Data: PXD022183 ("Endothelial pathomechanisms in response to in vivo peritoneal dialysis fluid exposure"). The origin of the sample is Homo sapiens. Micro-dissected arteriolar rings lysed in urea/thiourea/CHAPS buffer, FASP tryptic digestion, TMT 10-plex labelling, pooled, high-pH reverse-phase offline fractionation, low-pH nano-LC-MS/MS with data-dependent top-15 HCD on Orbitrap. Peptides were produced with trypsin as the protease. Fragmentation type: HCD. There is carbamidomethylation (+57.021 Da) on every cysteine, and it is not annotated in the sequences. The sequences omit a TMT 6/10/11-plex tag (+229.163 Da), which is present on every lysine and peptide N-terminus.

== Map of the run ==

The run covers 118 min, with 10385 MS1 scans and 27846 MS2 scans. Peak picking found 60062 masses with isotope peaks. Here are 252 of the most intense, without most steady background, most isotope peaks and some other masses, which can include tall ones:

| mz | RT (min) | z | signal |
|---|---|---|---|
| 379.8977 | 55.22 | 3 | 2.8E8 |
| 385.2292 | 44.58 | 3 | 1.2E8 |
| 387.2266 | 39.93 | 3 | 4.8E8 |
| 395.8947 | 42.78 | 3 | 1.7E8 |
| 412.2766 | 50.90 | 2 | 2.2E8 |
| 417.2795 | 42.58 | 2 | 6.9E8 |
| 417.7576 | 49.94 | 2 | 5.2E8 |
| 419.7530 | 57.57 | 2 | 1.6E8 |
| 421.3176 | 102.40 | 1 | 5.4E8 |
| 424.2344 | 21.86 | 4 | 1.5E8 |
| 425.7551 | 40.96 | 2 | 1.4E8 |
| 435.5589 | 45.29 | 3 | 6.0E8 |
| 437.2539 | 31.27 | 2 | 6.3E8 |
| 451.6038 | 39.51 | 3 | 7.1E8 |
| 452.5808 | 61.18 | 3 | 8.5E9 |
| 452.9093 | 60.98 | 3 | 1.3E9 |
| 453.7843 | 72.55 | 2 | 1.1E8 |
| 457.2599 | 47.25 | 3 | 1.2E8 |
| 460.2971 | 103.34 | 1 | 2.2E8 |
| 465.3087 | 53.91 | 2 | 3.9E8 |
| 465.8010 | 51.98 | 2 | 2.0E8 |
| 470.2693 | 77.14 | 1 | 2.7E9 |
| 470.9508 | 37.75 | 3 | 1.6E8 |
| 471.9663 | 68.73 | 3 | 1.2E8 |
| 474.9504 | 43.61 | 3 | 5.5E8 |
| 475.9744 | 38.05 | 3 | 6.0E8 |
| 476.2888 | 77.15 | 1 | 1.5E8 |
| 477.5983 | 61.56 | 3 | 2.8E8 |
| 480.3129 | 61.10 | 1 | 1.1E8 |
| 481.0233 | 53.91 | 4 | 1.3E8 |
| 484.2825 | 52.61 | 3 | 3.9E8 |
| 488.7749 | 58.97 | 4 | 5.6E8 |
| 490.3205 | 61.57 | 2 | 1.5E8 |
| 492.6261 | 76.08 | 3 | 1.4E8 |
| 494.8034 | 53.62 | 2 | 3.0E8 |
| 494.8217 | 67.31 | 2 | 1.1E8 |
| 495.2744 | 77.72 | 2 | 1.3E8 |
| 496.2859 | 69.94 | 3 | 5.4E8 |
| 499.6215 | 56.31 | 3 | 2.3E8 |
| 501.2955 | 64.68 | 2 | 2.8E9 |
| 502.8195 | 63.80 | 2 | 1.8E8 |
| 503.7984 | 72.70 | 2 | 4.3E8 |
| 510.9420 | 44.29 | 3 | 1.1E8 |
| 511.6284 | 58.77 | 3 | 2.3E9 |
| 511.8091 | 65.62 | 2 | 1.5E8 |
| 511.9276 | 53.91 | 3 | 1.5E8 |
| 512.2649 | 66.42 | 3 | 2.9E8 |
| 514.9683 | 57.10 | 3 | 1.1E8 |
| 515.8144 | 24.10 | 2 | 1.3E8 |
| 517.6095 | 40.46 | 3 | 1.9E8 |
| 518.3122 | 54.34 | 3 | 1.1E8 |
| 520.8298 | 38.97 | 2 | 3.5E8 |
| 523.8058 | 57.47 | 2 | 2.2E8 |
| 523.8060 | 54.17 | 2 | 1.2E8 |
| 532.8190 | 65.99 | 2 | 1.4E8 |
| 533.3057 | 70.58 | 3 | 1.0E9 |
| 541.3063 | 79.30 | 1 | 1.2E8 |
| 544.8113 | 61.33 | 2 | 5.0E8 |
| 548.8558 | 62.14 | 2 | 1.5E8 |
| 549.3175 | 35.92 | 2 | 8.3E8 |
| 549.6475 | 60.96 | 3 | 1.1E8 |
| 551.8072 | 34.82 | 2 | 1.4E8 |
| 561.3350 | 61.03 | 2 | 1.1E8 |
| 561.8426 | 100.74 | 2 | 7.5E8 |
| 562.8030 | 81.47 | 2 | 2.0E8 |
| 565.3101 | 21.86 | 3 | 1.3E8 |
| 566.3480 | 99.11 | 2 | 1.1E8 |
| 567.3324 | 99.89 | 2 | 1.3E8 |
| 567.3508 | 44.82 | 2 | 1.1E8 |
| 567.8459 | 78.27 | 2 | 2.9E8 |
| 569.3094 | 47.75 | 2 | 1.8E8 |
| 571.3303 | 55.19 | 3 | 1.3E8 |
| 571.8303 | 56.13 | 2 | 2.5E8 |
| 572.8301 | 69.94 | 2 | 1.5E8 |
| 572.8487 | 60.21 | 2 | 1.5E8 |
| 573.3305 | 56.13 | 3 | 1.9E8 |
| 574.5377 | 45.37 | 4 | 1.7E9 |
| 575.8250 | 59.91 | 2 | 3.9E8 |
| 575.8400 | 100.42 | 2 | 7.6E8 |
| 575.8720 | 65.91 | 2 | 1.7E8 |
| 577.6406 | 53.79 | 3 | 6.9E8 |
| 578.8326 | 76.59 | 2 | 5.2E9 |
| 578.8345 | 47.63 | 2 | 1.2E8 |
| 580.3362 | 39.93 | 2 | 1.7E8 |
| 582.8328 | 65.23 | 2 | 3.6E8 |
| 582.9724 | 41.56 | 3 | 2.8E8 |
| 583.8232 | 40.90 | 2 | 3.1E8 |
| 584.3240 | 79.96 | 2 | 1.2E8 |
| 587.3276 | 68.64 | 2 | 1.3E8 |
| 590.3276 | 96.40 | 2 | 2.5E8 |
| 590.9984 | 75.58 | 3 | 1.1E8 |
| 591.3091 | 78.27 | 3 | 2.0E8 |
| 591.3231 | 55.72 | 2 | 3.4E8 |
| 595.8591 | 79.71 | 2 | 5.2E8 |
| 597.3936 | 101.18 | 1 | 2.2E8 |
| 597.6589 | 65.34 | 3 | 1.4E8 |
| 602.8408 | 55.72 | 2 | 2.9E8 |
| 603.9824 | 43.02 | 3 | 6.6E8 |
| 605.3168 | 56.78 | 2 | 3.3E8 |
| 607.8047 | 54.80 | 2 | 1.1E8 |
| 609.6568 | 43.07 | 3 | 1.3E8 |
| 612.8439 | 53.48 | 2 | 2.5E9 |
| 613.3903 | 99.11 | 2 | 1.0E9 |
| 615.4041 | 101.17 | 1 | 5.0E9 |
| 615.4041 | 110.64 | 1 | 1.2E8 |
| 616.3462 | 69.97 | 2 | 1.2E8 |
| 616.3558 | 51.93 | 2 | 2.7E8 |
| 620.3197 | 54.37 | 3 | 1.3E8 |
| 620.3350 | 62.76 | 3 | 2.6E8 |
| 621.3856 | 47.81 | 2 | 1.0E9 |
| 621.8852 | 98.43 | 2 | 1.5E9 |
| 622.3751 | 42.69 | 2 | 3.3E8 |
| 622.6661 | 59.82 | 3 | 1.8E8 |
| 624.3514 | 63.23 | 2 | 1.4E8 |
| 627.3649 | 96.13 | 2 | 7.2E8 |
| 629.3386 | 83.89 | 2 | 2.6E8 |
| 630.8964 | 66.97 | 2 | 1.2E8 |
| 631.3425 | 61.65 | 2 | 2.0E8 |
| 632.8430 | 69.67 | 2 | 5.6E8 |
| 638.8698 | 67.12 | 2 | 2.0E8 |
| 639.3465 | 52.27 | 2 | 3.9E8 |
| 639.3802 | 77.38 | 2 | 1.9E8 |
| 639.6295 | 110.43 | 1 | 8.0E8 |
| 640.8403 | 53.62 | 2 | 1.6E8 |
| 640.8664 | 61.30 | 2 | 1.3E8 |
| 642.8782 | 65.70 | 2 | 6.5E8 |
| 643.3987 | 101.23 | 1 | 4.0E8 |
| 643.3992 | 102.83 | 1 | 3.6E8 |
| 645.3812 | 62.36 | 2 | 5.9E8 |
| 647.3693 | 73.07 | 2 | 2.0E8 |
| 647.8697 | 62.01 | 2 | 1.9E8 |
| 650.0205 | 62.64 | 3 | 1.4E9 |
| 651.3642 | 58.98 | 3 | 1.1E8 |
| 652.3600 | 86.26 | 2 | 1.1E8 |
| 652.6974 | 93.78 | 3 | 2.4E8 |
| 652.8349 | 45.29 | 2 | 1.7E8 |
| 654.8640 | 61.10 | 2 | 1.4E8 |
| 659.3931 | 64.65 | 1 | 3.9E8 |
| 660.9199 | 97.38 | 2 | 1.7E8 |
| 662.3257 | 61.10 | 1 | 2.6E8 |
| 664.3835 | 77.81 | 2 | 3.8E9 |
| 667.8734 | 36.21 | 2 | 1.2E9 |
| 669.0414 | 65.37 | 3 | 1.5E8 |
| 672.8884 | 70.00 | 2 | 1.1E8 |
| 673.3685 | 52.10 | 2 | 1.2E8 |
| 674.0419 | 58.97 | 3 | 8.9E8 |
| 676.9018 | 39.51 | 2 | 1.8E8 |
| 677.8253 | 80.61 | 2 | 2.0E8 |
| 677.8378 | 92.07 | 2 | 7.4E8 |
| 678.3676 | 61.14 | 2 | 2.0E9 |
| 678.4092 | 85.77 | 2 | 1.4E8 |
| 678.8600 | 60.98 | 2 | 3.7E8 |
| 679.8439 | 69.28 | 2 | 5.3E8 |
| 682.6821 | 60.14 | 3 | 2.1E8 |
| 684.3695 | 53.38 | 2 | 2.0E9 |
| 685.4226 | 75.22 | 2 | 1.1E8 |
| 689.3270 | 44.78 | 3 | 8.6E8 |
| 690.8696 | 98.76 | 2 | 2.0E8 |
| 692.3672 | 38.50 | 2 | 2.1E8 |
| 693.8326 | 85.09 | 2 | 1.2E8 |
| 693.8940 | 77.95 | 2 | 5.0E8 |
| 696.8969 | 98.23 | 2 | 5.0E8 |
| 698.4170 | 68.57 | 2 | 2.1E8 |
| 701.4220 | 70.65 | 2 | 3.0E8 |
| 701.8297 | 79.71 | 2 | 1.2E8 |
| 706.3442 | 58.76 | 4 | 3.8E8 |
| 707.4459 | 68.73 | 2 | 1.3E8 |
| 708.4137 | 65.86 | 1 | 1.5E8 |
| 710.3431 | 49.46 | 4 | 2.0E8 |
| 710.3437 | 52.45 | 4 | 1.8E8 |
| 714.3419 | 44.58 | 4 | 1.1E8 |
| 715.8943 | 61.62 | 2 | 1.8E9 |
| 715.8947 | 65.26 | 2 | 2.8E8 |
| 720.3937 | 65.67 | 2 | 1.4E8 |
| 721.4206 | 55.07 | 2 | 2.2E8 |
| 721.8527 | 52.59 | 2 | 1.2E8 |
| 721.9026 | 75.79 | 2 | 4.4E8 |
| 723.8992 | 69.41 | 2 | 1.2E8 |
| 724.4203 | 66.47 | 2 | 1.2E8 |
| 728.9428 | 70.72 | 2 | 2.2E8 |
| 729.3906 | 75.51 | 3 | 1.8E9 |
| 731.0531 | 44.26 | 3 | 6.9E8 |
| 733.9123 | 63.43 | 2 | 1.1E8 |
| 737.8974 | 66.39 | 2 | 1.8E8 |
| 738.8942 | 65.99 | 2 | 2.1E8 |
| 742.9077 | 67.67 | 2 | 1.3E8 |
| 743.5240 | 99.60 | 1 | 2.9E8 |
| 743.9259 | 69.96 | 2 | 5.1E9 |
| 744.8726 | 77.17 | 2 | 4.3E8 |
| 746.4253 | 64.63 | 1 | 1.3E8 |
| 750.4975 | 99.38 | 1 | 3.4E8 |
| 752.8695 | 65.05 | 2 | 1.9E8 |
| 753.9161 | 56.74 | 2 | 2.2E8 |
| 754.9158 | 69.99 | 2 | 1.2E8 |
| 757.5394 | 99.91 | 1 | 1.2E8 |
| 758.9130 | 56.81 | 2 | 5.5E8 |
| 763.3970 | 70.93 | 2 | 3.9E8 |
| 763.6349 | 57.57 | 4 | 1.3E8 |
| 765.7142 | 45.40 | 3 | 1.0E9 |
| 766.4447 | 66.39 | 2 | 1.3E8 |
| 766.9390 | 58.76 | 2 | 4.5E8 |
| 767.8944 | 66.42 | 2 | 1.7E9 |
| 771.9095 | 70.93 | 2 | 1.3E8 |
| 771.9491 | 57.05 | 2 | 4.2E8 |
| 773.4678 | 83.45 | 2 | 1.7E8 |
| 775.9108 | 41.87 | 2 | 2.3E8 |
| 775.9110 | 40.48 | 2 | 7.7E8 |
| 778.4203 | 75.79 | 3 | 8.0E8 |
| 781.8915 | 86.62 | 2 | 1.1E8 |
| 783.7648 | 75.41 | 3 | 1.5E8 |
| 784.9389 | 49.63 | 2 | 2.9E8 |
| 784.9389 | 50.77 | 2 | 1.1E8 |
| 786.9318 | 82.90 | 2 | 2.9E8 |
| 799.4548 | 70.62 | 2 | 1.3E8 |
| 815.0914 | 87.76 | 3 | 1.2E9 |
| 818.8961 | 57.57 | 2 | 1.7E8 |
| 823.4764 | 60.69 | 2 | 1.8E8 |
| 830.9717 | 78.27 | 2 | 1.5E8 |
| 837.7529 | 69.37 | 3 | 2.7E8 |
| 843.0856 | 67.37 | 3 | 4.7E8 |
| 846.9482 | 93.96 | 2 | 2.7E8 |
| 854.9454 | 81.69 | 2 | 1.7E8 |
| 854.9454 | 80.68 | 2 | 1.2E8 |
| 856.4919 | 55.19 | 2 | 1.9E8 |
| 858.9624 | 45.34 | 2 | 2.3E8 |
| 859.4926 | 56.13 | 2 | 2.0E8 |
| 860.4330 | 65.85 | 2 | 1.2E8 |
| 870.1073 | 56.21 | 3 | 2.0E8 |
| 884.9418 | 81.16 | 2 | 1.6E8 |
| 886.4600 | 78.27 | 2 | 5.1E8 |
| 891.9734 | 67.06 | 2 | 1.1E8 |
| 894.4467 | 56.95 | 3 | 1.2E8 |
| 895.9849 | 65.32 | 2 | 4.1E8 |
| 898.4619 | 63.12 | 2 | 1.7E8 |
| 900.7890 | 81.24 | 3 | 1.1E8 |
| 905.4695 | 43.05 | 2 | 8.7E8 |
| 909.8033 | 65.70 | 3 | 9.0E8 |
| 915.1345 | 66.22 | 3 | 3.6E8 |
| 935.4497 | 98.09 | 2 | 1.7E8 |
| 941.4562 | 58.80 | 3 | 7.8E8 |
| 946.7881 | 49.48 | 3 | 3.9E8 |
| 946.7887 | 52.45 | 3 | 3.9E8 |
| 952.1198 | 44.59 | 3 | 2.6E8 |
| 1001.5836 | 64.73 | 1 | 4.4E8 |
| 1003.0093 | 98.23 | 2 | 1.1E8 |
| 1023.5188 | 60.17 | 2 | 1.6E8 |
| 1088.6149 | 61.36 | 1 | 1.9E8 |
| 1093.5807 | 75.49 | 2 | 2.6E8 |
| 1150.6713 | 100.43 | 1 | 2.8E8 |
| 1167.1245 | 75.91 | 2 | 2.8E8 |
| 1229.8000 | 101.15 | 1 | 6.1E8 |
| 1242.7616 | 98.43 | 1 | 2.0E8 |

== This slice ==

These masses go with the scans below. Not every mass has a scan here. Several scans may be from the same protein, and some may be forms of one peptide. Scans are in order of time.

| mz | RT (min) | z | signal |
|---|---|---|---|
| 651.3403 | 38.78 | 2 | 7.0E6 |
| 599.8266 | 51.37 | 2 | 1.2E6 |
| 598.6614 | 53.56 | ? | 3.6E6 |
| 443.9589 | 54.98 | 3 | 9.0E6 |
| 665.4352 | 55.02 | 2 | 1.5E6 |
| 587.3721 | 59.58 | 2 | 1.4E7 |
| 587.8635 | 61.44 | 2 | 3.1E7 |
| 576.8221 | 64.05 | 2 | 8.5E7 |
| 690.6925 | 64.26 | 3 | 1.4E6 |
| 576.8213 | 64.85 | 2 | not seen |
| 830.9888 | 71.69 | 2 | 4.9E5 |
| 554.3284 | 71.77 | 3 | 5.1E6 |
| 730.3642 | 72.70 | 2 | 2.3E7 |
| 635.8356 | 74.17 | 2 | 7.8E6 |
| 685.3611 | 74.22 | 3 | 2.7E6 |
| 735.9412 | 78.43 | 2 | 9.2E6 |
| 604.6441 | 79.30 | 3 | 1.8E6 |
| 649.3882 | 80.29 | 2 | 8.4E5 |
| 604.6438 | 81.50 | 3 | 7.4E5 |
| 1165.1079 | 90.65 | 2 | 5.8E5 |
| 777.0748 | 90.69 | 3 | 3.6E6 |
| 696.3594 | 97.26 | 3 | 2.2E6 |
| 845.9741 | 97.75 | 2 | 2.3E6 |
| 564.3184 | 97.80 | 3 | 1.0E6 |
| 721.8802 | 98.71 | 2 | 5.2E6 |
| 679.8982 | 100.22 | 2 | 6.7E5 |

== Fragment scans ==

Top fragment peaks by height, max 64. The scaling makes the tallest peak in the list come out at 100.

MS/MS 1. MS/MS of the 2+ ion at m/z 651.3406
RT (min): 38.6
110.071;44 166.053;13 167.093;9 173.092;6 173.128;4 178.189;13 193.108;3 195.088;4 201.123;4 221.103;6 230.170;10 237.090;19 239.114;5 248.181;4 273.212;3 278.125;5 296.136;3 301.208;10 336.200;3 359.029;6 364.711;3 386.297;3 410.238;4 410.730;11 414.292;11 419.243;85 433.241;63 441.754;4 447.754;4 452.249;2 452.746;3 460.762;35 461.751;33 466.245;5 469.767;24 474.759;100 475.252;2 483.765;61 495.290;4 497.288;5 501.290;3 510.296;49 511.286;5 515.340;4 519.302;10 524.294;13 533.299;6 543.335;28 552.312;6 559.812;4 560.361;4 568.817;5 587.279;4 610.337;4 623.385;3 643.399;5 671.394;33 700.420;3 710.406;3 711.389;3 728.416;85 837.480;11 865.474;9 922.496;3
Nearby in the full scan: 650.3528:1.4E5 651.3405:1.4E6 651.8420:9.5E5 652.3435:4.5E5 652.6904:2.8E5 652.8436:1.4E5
Suggested sequence: ALEQGHTVAM[+15.9949] (99%)
Annotated peaks: 166.053: y1 +M[+15.9949] | 237.090: y2 +A | 301.208: b1 +A | 414.292: b2 +L | 543.335: b3 +E | 671.394: b4 +Q | 728.416: b5 +G | 865.474: b6 +H | 433.241: b6++ | 483.765: b7++ +T | 533.299: b8++ +V | 568.817: b9++ +A | 173.092: y2-CH4SO | 710.406: b5-H2O | 711.389: b5-NH3 | 474.759: b7-H2O++ | 475.252: b7-NH3++ | 524.294: b8-H2O++ | 559.812: b9-H2O++ | 273.212: a1 | 386.297: a2 | 515.340: a3 | 643.399: a4 | 700.420: a5 | 837.480: a6 | 167.093: int(GH-CO) | 173.128: int(TV-CO) | 195.088: int(GH) | 201.123: int(TV) | 221.103: int(HT-H2O) | 239.114: int(HT) | 278.125: int(GHT-H2O) | 296.136: int(GHT) | 110.071: imm(H) | 230.170: whole tag

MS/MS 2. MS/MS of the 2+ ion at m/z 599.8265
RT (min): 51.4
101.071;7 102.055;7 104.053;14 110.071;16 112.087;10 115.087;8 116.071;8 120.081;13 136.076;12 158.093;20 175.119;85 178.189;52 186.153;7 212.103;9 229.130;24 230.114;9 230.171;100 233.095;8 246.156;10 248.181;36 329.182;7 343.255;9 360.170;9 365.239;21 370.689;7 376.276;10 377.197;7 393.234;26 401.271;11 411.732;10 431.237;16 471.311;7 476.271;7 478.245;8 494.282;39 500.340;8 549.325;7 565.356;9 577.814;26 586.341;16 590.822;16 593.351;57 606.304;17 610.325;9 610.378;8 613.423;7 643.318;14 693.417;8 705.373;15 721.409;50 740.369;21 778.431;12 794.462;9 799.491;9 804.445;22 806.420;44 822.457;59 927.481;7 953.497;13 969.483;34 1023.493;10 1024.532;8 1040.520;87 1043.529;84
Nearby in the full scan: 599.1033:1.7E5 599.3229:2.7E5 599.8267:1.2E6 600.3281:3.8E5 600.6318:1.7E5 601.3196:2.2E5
Suggested sequence: YTVQTMAR (99%)
Annotated peaks: 175.119: y1 +R | 246.156: y2 +A | 377.197: y3 +M | 478.245: y4 +T | 606.304: y5 +Q | 705.373: y6 +V | 806.420: y7 +T | 393.234: b1 +Y | 494.282: b2 +T | 593.351: b3 +V | 721.409: b4 +Q | 822.457: b5 +T | 953.497: b6 +M | 1024.532: b7 +A | 158.093: y1-NH3 | 229.130: y2-NH3 | 360.170: y3-NH3 | 476.271: b2-H2O | 804.445: b5-H2O | 365.239: a1 | 565.356: a3 | 693.417: a4 | 794.462: a5 | 590.822: p-H2O++ | 212.103: int(QT-H2O) | 230.114: int(QT) | 233.095: int(TM) | 329.182: int(TVQ) | 101.071: imm(Q) | 104.053: imm(M) | 112.087: imm(R-NH3) | 136.076: imm(Y) | 230.171: whole tag

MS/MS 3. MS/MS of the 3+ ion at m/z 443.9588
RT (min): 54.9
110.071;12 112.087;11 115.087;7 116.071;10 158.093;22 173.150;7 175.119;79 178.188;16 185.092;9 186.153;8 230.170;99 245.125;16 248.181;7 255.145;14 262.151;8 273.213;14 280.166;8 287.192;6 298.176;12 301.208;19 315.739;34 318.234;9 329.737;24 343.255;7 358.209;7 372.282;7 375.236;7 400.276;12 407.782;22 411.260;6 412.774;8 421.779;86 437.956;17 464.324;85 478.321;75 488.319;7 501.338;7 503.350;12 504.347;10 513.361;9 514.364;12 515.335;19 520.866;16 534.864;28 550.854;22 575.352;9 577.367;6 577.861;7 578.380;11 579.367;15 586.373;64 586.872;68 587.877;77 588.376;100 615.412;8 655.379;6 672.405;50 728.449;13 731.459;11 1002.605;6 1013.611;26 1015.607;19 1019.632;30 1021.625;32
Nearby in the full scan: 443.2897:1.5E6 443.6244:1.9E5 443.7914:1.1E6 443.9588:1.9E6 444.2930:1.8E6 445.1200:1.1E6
Suggested sequence: AKPSLLSR (99%)
Annotated peaks: 175.119: y1 +R | 262.151: y2 +S | 375.236: y3 +L | 488.319: y4 +L | 575.352: y5 +S | 672.405: y6 +P | 515.335: y7++ +K | 301.208: b1 +A | 329.737: b2++ +K | 421.779: b4++ +PS | 478.321: b5++ +L | 534.864: b6++ +L | 578.380: b7++ +S | 158.093: y1-NH3 | 245.125: y2-NH3 | 358.209: y3-NH3 | 655.379: y6-NH3 | 412.774: b4-H2O++ | 273.213: a1 | 437.956: p-H2O+++ | 280.166: int(PSL-H2O) | 298.176: int(PSL) | 411.260: int(PSLL) | 112.087: imm(R-NH3) | 230.170: whole tag

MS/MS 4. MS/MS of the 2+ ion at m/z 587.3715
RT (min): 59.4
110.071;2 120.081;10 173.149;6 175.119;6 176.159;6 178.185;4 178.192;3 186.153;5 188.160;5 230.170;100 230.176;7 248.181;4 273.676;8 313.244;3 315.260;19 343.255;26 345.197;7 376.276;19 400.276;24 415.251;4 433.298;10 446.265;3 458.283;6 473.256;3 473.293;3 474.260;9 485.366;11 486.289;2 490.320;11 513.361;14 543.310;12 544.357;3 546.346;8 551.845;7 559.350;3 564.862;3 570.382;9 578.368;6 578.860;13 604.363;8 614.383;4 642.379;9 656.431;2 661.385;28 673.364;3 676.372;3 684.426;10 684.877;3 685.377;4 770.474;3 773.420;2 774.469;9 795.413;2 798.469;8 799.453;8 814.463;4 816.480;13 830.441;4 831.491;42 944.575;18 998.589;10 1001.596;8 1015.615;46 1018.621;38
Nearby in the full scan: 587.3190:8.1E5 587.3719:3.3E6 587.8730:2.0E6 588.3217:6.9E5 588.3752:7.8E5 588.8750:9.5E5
Suggested sequence: LGLGNNK (99%)
Annotated peaks: 376.276: y1 +K | 490.320: y2 +N | 604.363: y3 +N | 661.385: y4 +G | 774.469: y5 +L | 831.491: y6 +G | 343.255: b1 +L | 400.276: b2 +G | 513.361: b3 +L | 570.382: b4 +G | 684.426: b5 +N | 798.469: b6 +N | 473.293: y2-NH3 | 814.463: y6-NH3 | 315.260: a1 | 485.366: a3 | 656.431: a5 | 770.474: a6 | 578.368: p-H2O++ | 578.860: p-NH3++ | 230.170: whole tag

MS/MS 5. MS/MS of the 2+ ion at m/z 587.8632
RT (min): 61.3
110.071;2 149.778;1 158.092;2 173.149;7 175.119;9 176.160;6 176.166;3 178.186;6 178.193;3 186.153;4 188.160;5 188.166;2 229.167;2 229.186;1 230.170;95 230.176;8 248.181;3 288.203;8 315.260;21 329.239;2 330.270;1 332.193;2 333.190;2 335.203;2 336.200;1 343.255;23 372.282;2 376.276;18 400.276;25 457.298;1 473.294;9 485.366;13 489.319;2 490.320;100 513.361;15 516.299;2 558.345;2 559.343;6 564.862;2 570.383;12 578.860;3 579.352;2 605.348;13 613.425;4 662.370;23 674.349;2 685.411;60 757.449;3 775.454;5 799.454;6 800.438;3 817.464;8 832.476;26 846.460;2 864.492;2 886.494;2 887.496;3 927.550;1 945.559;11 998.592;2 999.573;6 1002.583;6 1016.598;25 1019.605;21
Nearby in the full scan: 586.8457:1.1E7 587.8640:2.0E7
Compared with scan 4, this peptide measures about 0.98 Da heavier. The peaks in common include scan 4's b1, b2, b3, b4, y1 and y2. Moved by the same mass: scan 4's b5 to 685.411, b6 to 799.454, y3 to 605.348, y4 to 662.370, y5 to 775.454.
Suggested sequence: LGLGN[+0.9840]NK (99%)
Annotated peaks: 376.276: y1 +K | 490.320: y2 +N | 605.348: y3 +N[+0.9840] | 662.370: y4 +G | 775.454: y5 +L | 832.476: y6 +G | 343.255: b1 +L | 400.276: b2 +G | 513.361: b3 +L | 570.383: b4 +G | 685.411: b5 +N[+0.9840] | 799.454: b6 +N | 473.294: y2-NH3 | 315.260: a1 | 372.282: a2 | 485.366: a3 | 578.860: p-H2O++ | 579.352: p-NH3++ | 230.170: whole tag

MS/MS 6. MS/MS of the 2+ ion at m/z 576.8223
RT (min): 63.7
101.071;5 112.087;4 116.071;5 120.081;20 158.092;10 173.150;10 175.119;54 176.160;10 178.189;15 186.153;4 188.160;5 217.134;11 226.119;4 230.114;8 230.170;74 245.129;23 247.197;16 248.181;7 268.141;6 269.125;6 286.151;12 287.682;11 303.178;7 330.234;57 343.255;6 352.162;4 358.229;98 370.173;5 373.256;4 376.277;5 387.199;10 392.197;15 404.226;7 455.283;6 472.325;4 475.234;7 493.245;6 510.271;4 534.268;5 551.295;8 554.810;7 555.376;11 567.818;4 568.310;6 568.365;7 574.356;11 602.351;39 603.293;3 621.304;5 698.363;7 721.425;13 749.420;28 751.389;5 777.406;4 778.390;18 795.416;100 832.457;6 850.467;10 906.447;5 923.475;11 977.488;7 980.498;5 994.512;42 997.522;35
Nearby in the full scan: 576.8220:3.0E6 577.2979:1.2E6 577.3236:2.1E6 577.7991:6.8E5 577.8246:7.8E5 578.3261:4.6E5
Suggested sequence: QPFFTQR (99%)
Annotated peaks: 175.119: y1 +R | 303.178: y2 +Q | 404.226: y3 +T | 551.295: y4 +F | 698.363: y5 +F | 795.416: y6 +P | 358.229: b1 +Q | 455.283: b2 +P | 602.351: b3 +F | 749.420: b4 +F | 850.467: b5 +T | 158.092: y1-NH3 | 286.151: y2-NH3 | 387.199: y3-NH3 | 534.268: y4-NH3 | 777.406: y6-H2O | 778.390: y6-NH3 | 832.457: b5-H2O | 330.234: a1 | 574.356: a3 | 721.425: a4 | 567.818: p-H2O++ | 568.310: p-NH3++ | 217.134: int(PF-CO) | 230.114: int(TQ) | 245.129: int(PF) | 392.197: int(PFF) | 493.245: int(PFFT) | 621.304: int(PFFTQ) | 101.071: imm(Q) | 112.087: imm(R-NH3) | 120.081: imm(F) | 230.170: whole tag

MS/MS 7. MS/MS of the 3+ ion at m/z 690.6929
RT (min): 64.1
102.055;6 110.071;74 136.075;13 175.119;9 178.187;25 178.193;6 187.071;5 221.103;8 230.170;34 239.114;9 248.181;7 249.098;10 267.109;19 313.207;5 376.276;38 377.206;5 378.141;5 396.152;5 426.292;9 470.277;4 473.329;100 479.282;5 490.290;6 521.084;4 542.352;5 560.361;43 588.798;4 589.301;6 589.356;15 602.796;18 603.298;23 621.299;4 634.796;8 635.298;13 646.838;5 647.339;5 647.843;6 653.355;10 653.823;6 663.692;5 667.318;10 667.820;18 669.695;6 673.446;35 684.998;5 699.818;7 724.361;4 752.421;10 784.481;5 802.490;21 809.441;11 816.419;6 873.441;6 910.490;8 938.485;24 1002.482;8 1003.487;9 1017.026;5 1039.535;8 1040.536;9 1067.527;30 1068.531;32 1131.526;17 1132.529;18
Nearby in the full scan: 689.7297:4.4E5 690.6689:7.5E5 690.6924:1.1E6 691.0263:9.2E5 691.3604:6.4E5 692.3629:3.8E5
Suggested sequence: M[+15.9949]LYYGEEHELSPK (99%)
Annotated peaks: 376.276: y1 +K | 473.329: y2 +P | 560.361: y3 +S | 673.446: y4 +L | 802.490: y5 +E | 470.277: y6++ +H | 377.206: b1 +M[+15.9949] | 490.290: b2 +L | 653.355: b3 +Y | 816.419: b4 +Y | 873.441: b5 +G | 1002.482: b6 +E | 1131.526: b7 +E | 634.796: b8++ +H | 542.352: y3-H2O | 784.481: y5-H2O | 426.292: b2-CH4SO | 589.356: b3-CH4SO | 752.421: b4-CH4SO | 809.441: b5-CH4SO | 938.485: b6-CH4SO | 1067.527: b7-CH4SO | 187.071: int(GE) | 239.114: int(EH-CO) | 249.098: int(EH-H2O) | 267.109: int(EH) | 378.141: int(EEH-H2O) | 396.152: int(EEH) | 102.055: imm(E) | 110.071: imm(H) | 136.075: imm(Y) | 230.170: whole tag | 1003.487: b6 M+1 | 1068.531: b7-CH4SO M+1 | 1132.529: b7 M+1

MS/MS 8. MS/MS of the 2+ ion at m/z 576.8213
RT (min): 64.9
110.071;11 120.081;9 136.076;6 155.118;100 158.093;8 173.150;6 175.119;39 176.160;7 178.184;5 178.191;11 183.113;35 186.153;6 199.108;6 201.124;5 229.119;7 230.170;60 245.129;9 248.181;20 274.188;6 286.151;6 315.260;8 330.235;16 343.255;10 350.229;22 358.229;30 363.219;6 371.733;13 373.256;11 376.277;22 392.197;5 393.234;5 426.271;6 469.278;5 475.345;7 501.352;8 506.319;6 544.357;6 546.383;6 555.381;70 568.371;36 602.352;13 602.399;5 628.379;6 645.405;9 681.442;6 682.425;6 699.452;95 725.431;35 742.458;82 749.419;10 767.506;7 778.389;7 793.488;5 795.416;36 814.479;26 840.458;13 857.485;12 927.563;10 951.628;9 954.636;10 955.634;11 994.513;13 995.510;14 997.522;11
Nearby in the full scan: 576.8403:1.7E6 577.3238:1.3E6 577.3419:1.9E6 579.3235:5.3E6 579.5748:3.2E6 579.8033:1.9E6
Same precursor as scan 6. The peaks in common include scan 6's b1, b3, b4, y1 and y6.
Suggested sequence: QPFFTQR (95%)
Annotated peaks: 175.119: y1 +R | 795.416: y6 | 358.229: b1 +Q | 602.352: b3 +PF | 749.419: b4 +F | 158.093: y1-NH3 | 286.151: y2-NH3 | 778.389: y6-NH3 | 330.235: a1 | 120.081: imm(F) | 230.170: whole tag

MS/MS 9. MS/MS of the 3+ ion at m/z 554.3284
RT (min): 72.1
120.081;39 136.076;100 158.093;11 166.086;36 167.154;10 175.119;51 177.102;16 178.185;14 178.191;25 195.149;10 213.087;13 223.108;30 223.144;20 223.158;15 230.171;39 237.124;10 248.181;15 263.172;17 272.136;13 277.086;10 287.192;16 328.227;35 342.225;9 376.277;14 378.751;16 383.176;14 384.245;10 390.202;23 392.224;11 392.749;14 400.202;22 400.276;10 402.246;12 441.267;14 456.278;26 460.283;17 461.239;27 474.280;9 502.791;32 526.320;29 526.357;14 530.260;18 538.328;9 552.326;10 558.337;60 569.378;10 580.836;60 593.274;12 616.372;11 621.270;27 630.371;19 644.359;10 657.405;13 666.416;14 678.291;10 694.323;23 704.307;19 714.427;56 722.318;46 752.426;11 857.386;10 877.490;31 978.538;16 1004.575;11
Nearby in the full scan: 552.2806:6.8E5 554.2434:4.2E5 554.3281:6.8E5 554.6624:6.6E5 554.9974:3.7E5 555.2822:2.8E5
Suggested sequence: RSPLTYGVGVLNR (99%)
Annotated peaks: 175.119: y1 +R | 402.246: y3 +LN | 558.337: y5 +GV | 657.405: y6 +V | 714.427: y7 +G | 877.490: y8 +Y | 978.538: y9 +T | 342.225: b4++ | 392.749: b5++ +T | 474.280: b6++ +Y | 1004.575: b7 +G | 502.791: b7++ | 552.326: b8++ +V | 580.836: b9++ +G | 630.371: b10++ +V | 158.093: y1-NH3 | 272.136: y2-NH3 | 456.278: b2-NH3 | 666.416: b4-NH3 | 136.076: imm(Y) | 230.171: whole tag

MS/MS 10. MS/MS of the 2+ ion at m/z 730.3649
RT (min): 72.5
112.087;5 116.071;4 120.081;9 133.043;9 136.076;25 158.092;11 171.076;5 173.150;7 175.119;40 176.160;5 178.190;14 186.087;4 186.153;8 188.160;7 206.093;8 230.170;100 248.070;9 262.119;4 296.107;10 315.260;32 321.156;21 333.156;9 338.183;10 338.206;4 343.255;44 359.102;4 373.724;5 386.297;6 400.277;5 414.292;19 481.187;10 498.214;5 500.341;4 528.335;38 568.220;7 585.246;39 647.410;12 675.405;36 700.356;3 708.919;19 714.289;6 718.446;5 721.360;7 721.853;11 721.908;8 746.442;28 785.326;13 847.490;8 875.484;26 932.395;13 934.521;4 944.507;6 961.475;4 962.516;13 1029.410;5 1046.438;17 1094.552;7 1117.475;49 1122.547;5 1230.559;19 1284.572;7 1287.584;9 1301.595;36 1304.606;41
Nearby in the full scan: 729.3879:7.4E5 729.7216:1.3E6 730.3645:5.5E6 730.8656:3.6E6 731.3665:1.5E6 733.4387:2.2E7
Suggested sequence: LANFAESCYR (99%)
Annotated peaks: 175.119: y1 +R | 338.183: y2 +Y | 498.214: y3 +C | 585.246: y4 +S | 714.289: y5 +E | 785.326: y6 +A | 932.395: y7 +F | 1046.438: y8 +N | 1117.475: y9 +A | 343.255: b1 +L | 414.292: b2 +A | 528.335: b3 +N | 675.405: b4 +F | 746.442: b5 +A | 875.484: b6 +E | 962.516: b7 +S | 1122.547: b8 +C | 158.092: y1-NH3 | 321.156: y2-NH3 | 481.187: y3-NH3 | 568.220: y4-NH3 | 1029.410: y8-NH3 | 944.507: b7-H2O | 315.260: a1 | 386.297: a2 | 500.341: a3 | 647.410: a4 | 718.446: a5 | 847.490: a6 | 934.521: a7 | 1094.552: a8 | 721.360: p-H2O++ | 721.853: p-NH3++ | 186.087: int(AN) | 248.070: int(SC) | 262.119: int(NF) | 333.156: int(ANF) | 112.087: imm(R-NH3) | 120.081: imm(F) | 133.043: imm(C(cam)) | 136.076: imm(Y) | 230.170: whole tag

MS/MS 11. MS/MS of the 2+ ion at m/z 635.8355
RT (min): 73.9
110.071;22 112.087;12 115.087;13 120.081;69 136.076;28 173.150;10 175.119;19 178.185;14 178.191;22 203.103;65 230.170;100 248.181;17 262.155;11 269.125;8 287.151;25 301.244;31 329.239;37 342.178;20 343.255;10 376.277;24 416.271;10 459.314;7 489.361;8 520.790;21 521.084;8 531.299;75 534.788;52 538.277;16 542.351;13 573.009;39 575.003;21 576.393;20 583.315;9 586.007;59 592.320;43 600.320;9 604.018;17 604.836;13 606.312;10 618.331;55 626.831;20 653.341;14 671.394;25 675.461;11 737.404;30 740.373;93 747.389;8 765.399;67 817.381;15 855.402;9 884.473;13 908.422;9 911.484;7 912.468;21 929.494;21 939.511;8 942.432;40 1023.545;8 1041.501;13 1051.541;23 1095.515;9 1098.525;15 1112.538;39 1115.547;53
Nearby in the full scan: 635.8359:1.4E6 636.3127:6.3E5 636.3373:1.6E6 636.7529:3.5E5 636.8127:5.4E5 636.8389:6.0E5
Suggested sequence: VSDSFFRPS (99%)
Annotated peaks: 203.103: y2 +PS | 653.341: y5 +FFR | 740.373: y6 +S | 855.402: y7 +D | 942.432: y8 +S | 329.239: b1 +V | 416.271: b2 +S | 531.299: b3 +D | 618.331: b4 +S | 765.399: b5 +F | 912.468: b6 +F | 534.788: b7++ +R | 583.315: b8++ +P | 342.178: y3-NH3 | 600.320: b4-H2O | 747.389: b5-H2O | 1051.541: b7-NH3 | 301.244: a1 | 737.404: a5 | 884.473: a6 | 626.831: p-H2O++ | 538.277: int(SFFR) | 112.087: imm(R-NH3) | 120.081: imm(F) | 230.170: whole tag

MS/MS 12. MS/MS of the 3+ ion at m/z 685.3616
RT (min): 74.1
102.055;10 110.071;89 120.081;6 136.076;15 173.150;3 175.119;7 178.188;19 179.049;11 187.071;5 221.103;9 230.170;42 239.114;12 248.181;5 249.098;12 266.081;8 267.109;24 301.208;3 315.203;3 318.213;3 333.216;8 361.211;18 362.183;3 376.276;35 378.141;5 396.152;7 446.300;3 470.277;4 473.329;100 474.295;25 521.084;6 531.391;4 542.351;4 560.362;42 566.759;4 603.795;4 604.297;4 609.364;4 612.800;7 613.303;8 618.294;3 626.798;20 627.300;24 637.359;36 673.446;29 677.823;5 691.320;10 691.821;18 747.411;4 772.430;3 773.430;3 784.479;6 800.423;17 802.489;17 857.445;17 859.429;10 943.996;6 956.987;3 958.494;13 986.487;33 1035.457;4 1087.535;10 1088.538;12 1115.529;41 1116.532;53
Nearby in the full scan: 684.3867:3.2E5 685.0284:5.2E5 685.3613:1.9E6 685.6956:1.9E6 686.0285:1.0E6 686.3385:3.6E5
Relative to scan 7, the neutral mass is about 15.99 Da lighter. The peaks in common include scan 7's y1, y2, y3, y4, y5 and y6++. Moved by the same mass: that scan's b1 to 361.211, b2 to 474.295, b3 to 637.359, b4 to 800.423, b5 to 857.445.
Suggested sequence: MLYYGEEHELSPK (99%)
Annotated peaks: 376.276: y1 +K | 473.329: y2 +P | 560.362: y3 +S | 673.446: y4 +L | 802.489: y5 +E | 470.277: y6++ +H | 361.211: b1 +M | 474.295: b2 +L | 637.359: b3 +Y | 800.423: b4 +Y | 857.445: b5 +G | 986.487: b6 +E | 1115.529: b7 +E | 626.798: b8++ +H | 691.320: b9++ +E | 542.351: y3-H2O | 784.479: y5-H2O | 333.216: a1 | 446.300: a2 | 609.364: a3 | 772.430: a4 | 958.494: a6 | 1087.535: a7 | 187.071: int(GE) | 239.114: int(EH-CO) | 249.098: int(EH-H2O) | 267.109: int(EH) | 378.141: int(EEH-H2O) | 396.152: int(EEH) | 102.055: imm(E) | 110.071: imm(H) | 136.076: imm(Y) | 230.170: whole tag | 627.300: b8++ M+1 | 1088.538: a7 M+1 | 1116.532: b7 M+1

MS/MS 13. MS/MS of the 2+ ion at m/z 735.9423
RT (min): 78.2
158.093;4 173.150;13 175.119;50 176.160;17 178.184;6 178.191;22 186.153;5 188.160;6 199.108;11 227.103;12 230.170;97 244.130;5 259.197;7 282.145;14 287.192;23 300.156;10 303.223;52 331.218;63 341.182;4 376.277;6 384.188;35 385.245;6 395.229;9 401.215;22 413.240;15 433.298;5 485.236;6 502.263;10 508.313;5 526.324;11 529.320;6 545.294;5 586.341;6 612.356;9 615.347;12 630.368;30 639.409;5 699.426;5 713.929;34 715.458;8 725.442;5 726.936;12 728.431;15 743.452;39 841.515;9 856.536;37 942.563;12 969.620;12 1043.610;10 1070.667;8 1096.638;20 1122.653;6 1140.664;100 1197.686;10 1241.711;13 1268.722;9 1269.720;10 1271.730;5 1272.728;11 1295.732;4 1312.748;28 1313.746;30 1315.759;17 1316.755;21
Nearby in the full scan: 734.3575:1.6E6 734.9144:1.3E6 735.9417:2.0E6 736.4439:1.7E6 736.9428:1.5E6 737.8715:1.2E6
Suggested sequence: TPTTILLTPER (99%)
Annotated peaks: 175.119: y1 +R | 401.215: y3 +PE | 502.263: y4 +T | 615.347: y5 +L | 728.431: y6 +L | 841.515: y7 +I | 942.563: y8 +T | 1043.610: y9 +T | 1140.664: y10 +P | 331.218: b1 +T | 529.320: b3 +PT | 630.368: b4 +T | 743.452: b5 +I | 856.536: b6 +L | 969.620: b7 +L | 1070.667: b8 +T | 158.093: y1-NH3 | 384.188: y3-NH3 | 485.236: y4-NH3 | 1122.653: y10-H2O | 612.356: b4-H2O | 725.442: b5-H2O | 303.223: a1 | 715.458: a5 | 726.936: p-H2O++ | 199.108: int(PT) | 227.103: int(PE) | 282.145: int(PTT-H2O) | 300.156: int(PTT) | 413.240: int(PTTI) | 526.324: int(PTTIL) | 639.409: int(PTTILL) | 230.170: whole tag

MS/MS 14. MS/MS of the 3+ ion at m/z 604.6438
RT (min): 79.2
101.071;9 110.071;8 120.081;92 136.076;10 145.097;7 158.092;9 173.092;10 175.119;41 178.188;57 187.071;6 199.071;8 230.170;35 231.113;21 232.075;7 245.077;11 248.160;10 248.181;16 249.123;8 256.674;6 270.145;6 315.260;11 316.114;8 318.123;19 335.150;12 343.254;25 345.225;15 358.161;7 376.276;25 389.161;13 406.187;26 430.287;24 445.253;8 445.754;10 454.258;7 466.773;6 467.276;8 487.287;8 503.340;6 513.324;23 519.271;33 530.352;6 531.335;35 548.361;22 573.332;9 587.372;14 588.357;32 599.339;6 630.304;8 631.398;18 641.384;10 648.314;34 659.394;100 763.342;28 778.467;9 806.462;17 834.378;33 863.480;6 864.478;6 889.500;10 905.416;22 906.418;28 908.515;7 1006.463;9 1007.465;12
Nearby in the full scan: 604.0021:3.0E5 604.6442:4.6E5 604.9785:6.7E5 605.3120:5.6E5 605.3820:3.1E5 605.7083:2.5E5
Suggested sequence: LSTQFTAAN[+0.9840]ELACR (99%)
Annotated peaks: 175.119: y1 +R | 335.150: y2 +C | 406.187: y3 +A | 519.271: y4 +L | 648.314: y5 +E | 763.342: y6 +N[+0.9840] | 834.378: y7 +A | 905.416: y8 +A | 1006.463: y9 +T | 343.254: b1 +L | 430.287: b2 +S | 531.335: b3 +T | 659.394: b4 +Q | 806.462: b5 +F | 158.092: y1-NH3 | 318.123: y2-NH3 | 389.161: y3-NH3 | 630.304: y5-H2O | 513.324: b3-H2O | 641.384: b4-H2O | 889.500: b6-H2O | 315.260: a1 | 503.340: a3 | 631.398: a4 | 778.467: a5 | 145.097: int(TA-CO) | 173.092: int(TA) | 187.071: int(AN[+0.9840]) | 231.113: int(FT-H2O) | 232.075: int(AC) | 245.077: int(N[+0.9840]E) | 249.123: int(FT) | 316.114: int(AN[+0.9840]E) | 358.161: int(N[+0.9840]EL) | 101.071: imm(Q) | 120.081: imm(F) | 230.170: whole tag

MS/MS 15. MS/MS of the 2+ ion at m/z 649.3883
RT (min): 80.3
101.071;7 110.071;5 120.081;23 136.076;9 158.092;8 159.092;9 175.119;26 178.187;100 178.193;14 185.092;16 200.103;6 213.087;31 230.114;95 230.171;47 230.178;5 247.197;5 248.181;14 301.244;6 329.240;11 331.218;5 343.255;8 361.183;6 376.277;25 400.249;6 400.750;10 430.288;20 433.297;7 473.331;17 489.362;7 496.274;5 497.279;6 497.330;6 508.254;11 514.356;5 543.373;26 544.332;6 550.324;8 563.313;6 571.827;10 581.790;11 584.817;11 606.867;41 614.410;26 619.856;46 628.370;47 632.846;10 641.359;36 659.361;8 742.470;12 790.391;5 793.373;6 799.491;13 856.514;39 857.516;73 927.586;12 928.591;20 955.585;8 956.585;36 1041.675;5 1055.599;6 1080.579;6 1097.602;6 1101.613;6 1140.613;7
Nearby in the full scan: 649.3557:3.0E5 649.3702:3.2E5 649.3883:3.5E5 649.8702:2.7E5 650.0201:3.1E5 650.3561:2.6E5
Suggested sequence: unidentified

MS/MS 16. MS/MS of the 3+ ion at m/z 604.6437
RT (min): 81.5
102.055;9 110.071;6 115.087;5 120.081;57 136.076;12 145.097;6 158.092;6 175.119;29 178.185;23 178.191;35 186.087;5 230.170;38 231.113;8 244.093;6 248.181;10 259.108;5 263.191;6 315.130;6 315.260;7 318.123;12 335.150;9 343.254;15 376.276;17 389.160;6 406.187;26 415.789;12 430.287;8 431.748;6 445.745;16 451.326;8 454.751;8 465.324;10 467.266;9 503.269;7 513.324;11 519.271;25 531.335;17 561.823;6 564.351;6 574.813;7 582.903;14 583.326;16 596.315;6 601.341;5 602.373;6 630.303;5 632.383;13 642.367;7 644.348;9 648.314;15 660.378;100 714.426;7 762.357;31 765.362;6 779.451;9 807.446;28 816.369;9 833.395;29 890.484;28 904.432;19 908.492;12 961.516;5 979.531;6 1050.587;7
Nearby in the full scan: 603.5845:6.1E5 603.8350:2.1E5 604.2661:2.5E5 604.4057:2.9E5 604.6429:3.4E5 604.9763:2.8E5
The same precursor as scan 14, but 2 min later. A modification may sit on another residue here, which would move the fragments between the two sites. The peaks in common include scan 14's b1, b2, b3, y1, y2, y3, y4 and y5.
Suggested sequence: LSTQ[+0.9840]FTAANELACR (99%)
Annotated peaks: 175.119: y1 +R | 335.150: y2 +C | 406.187: y3 +A | 519.271: y4 +L | 648.314: y5 +E | 762.357: y6 +N | 833.395: y7 +A | 904.432: y8 +A | 343.254: b1 +L | 430.287: b2 +S | 531.335: b3 +T | 660.378: b4 +Q[+0.9840] | 807.446: b5 +F | 908.492: b6 +T | 979.531: b7 +A | 158.092: y1-NH3 | 318.123: y2-NH3 | 389.160: y3-NH3 | 630.303: y5-H2O | 816.369: y7-NH3 | 513.324: b3-H2O | 642.367: b4-H2O | 890.484: b6-H2O | 961.516: b7-H2O | 315.260: a1 | 632.383: a4 | 779.451: a5 | 186.087: int(AN) | 244.093: int(NE) | 315.130: int(ANE) | 102.055: imm(E) | 120.081: imm(F) | 230.170: whole tag

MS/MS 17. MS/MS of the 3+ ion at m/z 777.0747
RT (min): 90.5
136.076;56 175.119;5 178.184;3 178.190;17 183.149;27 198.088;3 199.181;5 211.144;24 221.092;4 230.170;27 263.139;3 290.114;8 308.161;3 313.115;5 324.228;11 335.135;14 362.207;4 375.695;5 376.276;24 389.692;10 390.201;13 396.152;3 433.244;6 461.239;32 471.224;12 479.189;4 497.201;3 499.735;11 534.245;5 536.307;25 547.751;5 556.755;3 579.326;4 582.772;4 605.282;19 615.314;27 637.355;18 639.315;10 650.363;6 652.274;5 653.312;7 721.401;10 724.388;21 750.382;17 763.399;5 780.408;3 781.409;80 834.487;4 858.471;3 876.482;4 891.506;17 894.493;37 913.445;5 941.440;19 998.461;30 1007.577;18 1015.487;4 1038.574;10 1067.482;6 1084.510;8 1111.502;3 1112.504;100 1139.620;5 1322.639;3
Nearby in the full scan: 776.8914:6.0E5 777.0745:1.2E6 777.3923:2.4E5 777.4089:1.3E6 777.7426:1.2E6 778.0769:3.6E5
Suggested sequence: CAPGYYGNPLLIGSTCK (99%)
Annotated peaks: 376.276: y1 +K | 536.307: y2 +C | 637.355: y3 +T | 724.388: y4 +S | 781.409: y5 +G | 894.493: y6 +I | 1007.577: y7 +L | 390.201: b1 +C | 461.239: b2 +A | 615.314: b4 +PG | 941.440: b6 +YY | 998.461: b7 +G | 1112.504: b8 +N | 1322.639: b10 +PL | 763.399: y5-H2O | 876.482: y6-H2O | 362.207: a1 | 433.244: a2 | 913.445: a6 | 1084.510: a8 | 183.149: int(PL-CO) | 211.144: int(PL) | 221.092: int(GY) | 324.228: int(PLL) | 335.135: int(YGN) | 652.274: int(PGYYGN) | 136.076: imm(Y) | 230.170: whole tag

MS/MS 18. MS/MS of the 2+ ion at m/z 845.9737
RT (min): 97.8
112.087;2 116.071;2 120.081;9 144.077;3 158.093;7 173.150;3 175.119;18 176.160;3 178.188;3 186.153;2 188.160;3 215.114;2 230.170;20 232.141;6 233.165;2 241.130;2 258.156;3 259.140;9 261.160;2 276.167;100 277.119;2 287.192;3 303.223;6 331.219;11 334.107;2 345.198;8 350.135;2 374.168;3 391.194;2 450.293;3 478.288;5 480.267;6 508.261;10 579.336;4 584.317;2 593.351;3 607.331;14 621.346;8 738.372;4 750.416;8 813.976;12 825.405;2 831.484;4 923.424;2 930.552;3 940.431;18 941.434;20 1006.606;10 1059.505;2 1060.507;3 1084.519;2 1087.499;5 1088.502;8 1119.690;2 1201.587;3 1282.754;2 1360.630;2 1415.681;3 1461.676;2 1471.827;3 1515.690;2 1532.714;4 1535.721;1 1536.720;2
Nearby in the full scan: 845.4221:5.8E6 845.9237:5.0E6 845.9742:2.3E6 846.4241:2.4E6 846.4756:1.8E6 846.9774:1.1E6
Suggested sequence: DYLPLVLGPTAM[+15.9949]R (99%)
Annotated peaks: 175.119: y1 +R | 345.198: b1 +D | 508.261: b2 +Y | 621.346: b3 +L | 831.484: b5 +PL | 930.552: b6 +V | 158.093: y1-NH3 | 258.156: y2-CH4SO | 584.317: y6-CH4SO | 1006.606: y10-CH4SO | 1119.690: y11-CH4SO | 1282.754: y12-CH4SO | 480.267: a2 | 593.351: a3 | 813.976: p-CH4SO++ | 112.087: imm(R-NH3) | 230.170: whole tag
Probable co-eluting peptide: TFEMSDFIVDTR/2 at m/z 845.42, with 276.167: y2 | 391.194: y3 | 478.288: b2 | 607.331: b3 | 738.372: b4 | 750.416: y6 | 825.405: b5 | 940.431: b6 | 1087.499: b7

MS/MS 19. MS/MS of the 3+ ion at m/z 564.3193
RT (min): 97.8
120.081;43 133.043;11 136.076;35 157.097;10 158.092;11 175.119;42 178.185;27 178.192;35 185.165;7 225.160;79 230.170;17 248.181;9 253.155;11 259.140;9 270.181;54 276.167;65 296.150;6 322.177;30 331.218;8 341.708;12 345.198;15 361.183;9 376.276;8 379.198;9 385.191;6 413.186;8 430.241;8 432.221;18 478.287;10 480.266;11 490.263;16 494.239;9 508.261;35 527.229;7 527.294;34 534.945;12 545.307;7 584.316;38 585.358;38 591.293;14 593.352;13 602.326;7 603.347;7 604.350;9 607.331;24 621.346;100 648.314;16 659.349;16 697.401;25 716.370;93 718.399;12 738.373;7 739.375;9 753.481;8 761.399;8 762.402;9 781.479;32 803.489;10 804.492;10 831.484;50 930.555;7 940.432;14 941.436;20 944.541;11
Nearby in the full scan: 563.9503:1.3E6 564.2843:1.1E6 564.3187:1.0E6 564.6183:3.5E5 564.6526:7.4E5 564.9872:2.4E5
The same neutral mass as scan 18, in a different charge state and at about the same time. Recurring here: that scan's b1, b2, b3, b5, b6 and y1.
Suggested sequence: DYLPLVLGPTAM[+15.9949]R (99%)
Annotated peaks: 175.119: y1 +R | 494.239: y4 +TAM[+15.9949] | 591.293: y5 +P | 296.150: y5++ | 648.314: y6 +G | 761.399: y7 +L | 345.198: b1 +D | 508.261: b2 +Y | 621.346: b3 +L | 718.399: b4 +P | 831.484: b5 +L | 930.555: b6 +V | 158.092: y1-NH3 | 430.241: y4-CH4SO | 584.316: y6-CH4SO | 697.401: y7-CH4SO | 527.294: y10-NH3++ | 480.266: a2 | 593.352: a3 | 803.489: a5 | 270.181: int(VLG) | 136.076: imm(Y) | 230.170: whole tag | 804.492: a5 M+1

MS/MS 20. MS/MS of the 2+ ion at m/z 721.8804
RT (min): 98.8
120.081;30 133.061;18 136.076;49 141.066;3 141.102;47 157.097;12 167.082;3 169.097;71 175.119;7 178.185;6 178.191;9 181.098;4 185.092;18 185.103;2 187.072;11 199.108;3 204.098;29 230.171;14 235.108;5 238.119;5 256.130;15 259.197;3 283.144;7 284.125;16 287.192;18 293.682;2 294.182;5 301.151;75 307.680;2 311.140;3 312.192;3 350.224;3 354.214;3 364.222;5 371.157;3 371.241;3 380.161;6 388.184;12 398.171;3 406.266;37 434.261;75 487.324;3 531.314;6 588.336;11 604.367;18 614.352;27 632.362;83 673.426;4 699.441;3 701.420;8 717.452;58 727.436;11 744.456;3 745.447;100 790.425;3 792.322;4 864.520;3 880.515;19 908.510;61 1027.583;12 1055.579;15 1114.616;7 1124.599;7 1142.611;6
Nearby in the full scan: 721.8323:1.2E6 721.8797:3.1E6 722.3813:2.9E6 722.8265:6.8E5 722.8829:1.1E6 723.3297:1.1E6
Suggested sequence: GFPTIYFSPAN (99%)
Annotated peaks: 133.061: y1 +N | 204.098: y2 +A | 301.151: y3 +P | 388.184: y4 +S | 287.192: b1 +G | 434.261: b2 +F | 531.314: b3 +P | 632.362: b4 +T | 745.447: b5 +I | 908.510: b6 +Y | 1055.579: b7 +F | 1142.611: b8 +S | 187.072: y2-NH3 | 284.125: y3-NH3 | 371.157: y4-NH3 | 614.352: b4-H2O | 727.436: b5-H2O | 1124.599: b8-H2O | 259.197: a1 | 406.266: a2 | 604.367: a4 | 717.452: a5 | 880.515: a6 | 1027.583: a7 | 1114.616: a8 | 141.102: int(PA-CO) | 157.097: int(SP-CO) | 167.082: int(SP-H2O) | 169.097: int(PA) | 181.098: int(PT-H2O) | 185.092: int(SP) | 199.108: int(PT) | 235.108: int(FS) | 238.119: int(SPA-H2O) | 256.130: int(SPA) | 283.144: int(YF-CO) | 294.182: int(PTI-H2O) | 311.140: int(YF) | 312.192: int(PTI) | 380.161: int(YFS-H2O) | 398.171: int(YFS) | 120.081: imm(F) | 136.076: imm(Y) | 230.171: whole tag

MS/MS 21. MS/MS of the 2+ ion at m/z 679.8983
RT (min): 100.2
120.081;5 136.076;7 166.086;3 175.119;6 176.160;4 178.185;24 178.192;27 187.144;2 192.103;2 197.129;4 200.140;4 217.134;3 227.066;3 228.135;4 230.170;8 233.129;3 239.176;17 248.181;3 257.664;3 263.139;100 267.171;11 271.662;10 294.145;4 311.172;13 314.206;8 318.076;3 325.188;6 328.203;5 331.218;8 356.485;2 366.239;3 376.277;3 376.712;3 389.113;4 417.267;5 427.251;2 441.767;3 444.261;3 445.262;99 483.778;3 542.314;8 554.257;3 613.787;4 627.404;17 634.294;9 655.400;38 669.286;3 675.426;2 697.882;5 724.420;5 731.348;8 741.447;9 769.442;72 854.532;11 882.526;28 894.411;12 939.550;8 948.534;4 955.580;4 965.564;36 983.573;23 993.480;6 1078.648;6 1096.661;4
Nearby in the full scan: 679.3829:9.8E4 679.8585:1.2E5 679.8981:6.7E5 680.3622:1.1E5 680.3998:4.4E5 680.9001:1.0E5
Suggested sequence: TNPLNITLPF (99%)
Annotated peaks: 166.086: y1 +F | 263.139: y2 +P | 331.218: b1 +T | 445.262: b2 +N | 542.314: b3 +P | 655.400: b4 +L | 769.442: b5 +N | 882.526: b6 +I | 983.573: b7 +T | 1096.661: b8 +L | 427.251: b2-H2O | 965.564: b7-H2O | 1078.648: b8-H2O | 417.267: a2 | 627.404: a4 | 741.447: a5 | 854.532: a6 | 955.580: a7 | 200.140: int(LN-CO) | 228.135: int(LN) | 325.188: int(NPL) | 120.081: imm(F) | 230.170: whole tag

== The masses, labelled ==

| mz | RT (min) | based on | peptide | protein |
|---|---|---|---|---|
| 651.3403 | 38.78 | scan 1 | ALEQGHTVAM[+15.9949] | PLIN1 |
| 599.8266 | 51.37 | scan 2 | YTVQTMAR | PLIN1 |
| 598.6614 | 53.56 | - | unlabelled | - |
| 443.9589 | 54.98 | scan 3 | AKPSLLSR | PLIN1 |
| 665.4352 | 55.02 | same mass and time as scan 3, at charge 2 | AKPSLLSR | PLIN1 |
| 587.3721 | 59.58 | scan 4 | LGLGNNK | ASPN |
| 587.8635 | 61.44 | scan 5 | LGLGN[+0.9840]NK | ASPN |
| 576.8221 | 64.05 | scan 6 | QPFFTQR | LAMA4 |
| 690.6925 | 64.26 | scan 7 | M[+15.9949]LYYGEEHELSPK | LAMA4 |
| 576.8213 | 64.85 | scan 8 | QPFFTQR | LAMA4 |
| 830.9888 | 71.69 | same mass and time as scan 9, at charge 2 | RSPLTYGVGVLNR | HSPA12A (or a close relative) |
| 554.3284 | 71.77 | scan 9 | RSPLTYGVGVLNR | HSPA12A (or a close relative) |
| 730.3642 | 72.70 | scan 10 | LANFAESCYR | LAMA4 |
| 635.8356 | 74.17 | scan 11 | VSDSFFRPS | PLIN1 |
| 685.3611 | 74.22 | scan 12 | MLYYGEEHELSPK | LAMA4 |
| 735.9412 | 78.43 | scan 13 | TPTTILLTPER | HSPA12A |
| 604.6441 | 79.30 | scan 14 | LSTQFTAAN[+0.9840]ELACR | PLIN1 |
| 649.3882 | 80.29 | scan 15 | unlabelled | - |
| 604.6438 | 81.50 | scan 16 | LSTQ[+0.9840]FTAANELACR | PLIN1 |
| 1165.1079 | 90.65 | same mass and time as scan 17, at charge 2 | CAPGYYGNPLLIGSTCK | LAMA4 |
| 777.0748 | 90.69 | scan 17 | CAPGYYGNPLLIGSTCK | LAMA4 |
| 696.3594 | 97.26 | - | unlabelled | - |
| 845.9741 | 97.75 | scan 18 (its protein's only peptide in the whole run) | DYLPLVLGPTAM[+15.9949]R | MPO (rests on one peptide) |
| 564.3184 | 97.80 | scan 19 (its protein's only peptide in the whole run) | DYLPLVLGPTAM[+15.9949]R | MPO (rests on one peptide) |
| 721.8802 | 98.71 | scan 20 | GFPTIYFSPAN | PDIA3 |
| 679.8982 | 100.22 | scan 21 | TNPLNITLPF | HSPA12A |

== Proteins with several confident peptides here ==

- Scans 1, 2, 3, 11, 14 and 16: 5 peptides of Perilipin-1 (PLIN1, O60240). These scans cover residues 80-93, 214-221, 232-249 and 496-504 of its 522 residues.
- Scans 6, 7, 8, 10, 12 and 17: 4 peptides of Laminin subunit alpha-4 (LAMA4, Q16363). These scans cover residues 139-148, 169-185, 402-414 and 434-440 of its 1823 residues.
- Scans 9, 13 and 21: 3 peptides of Heat shock 70 kDa protein 12A (HSPA12A, O43301). These scans cover residues 99-109, 398-407 and 532-544 of its 675 residues. 1 of the peptides could also come from a close relative.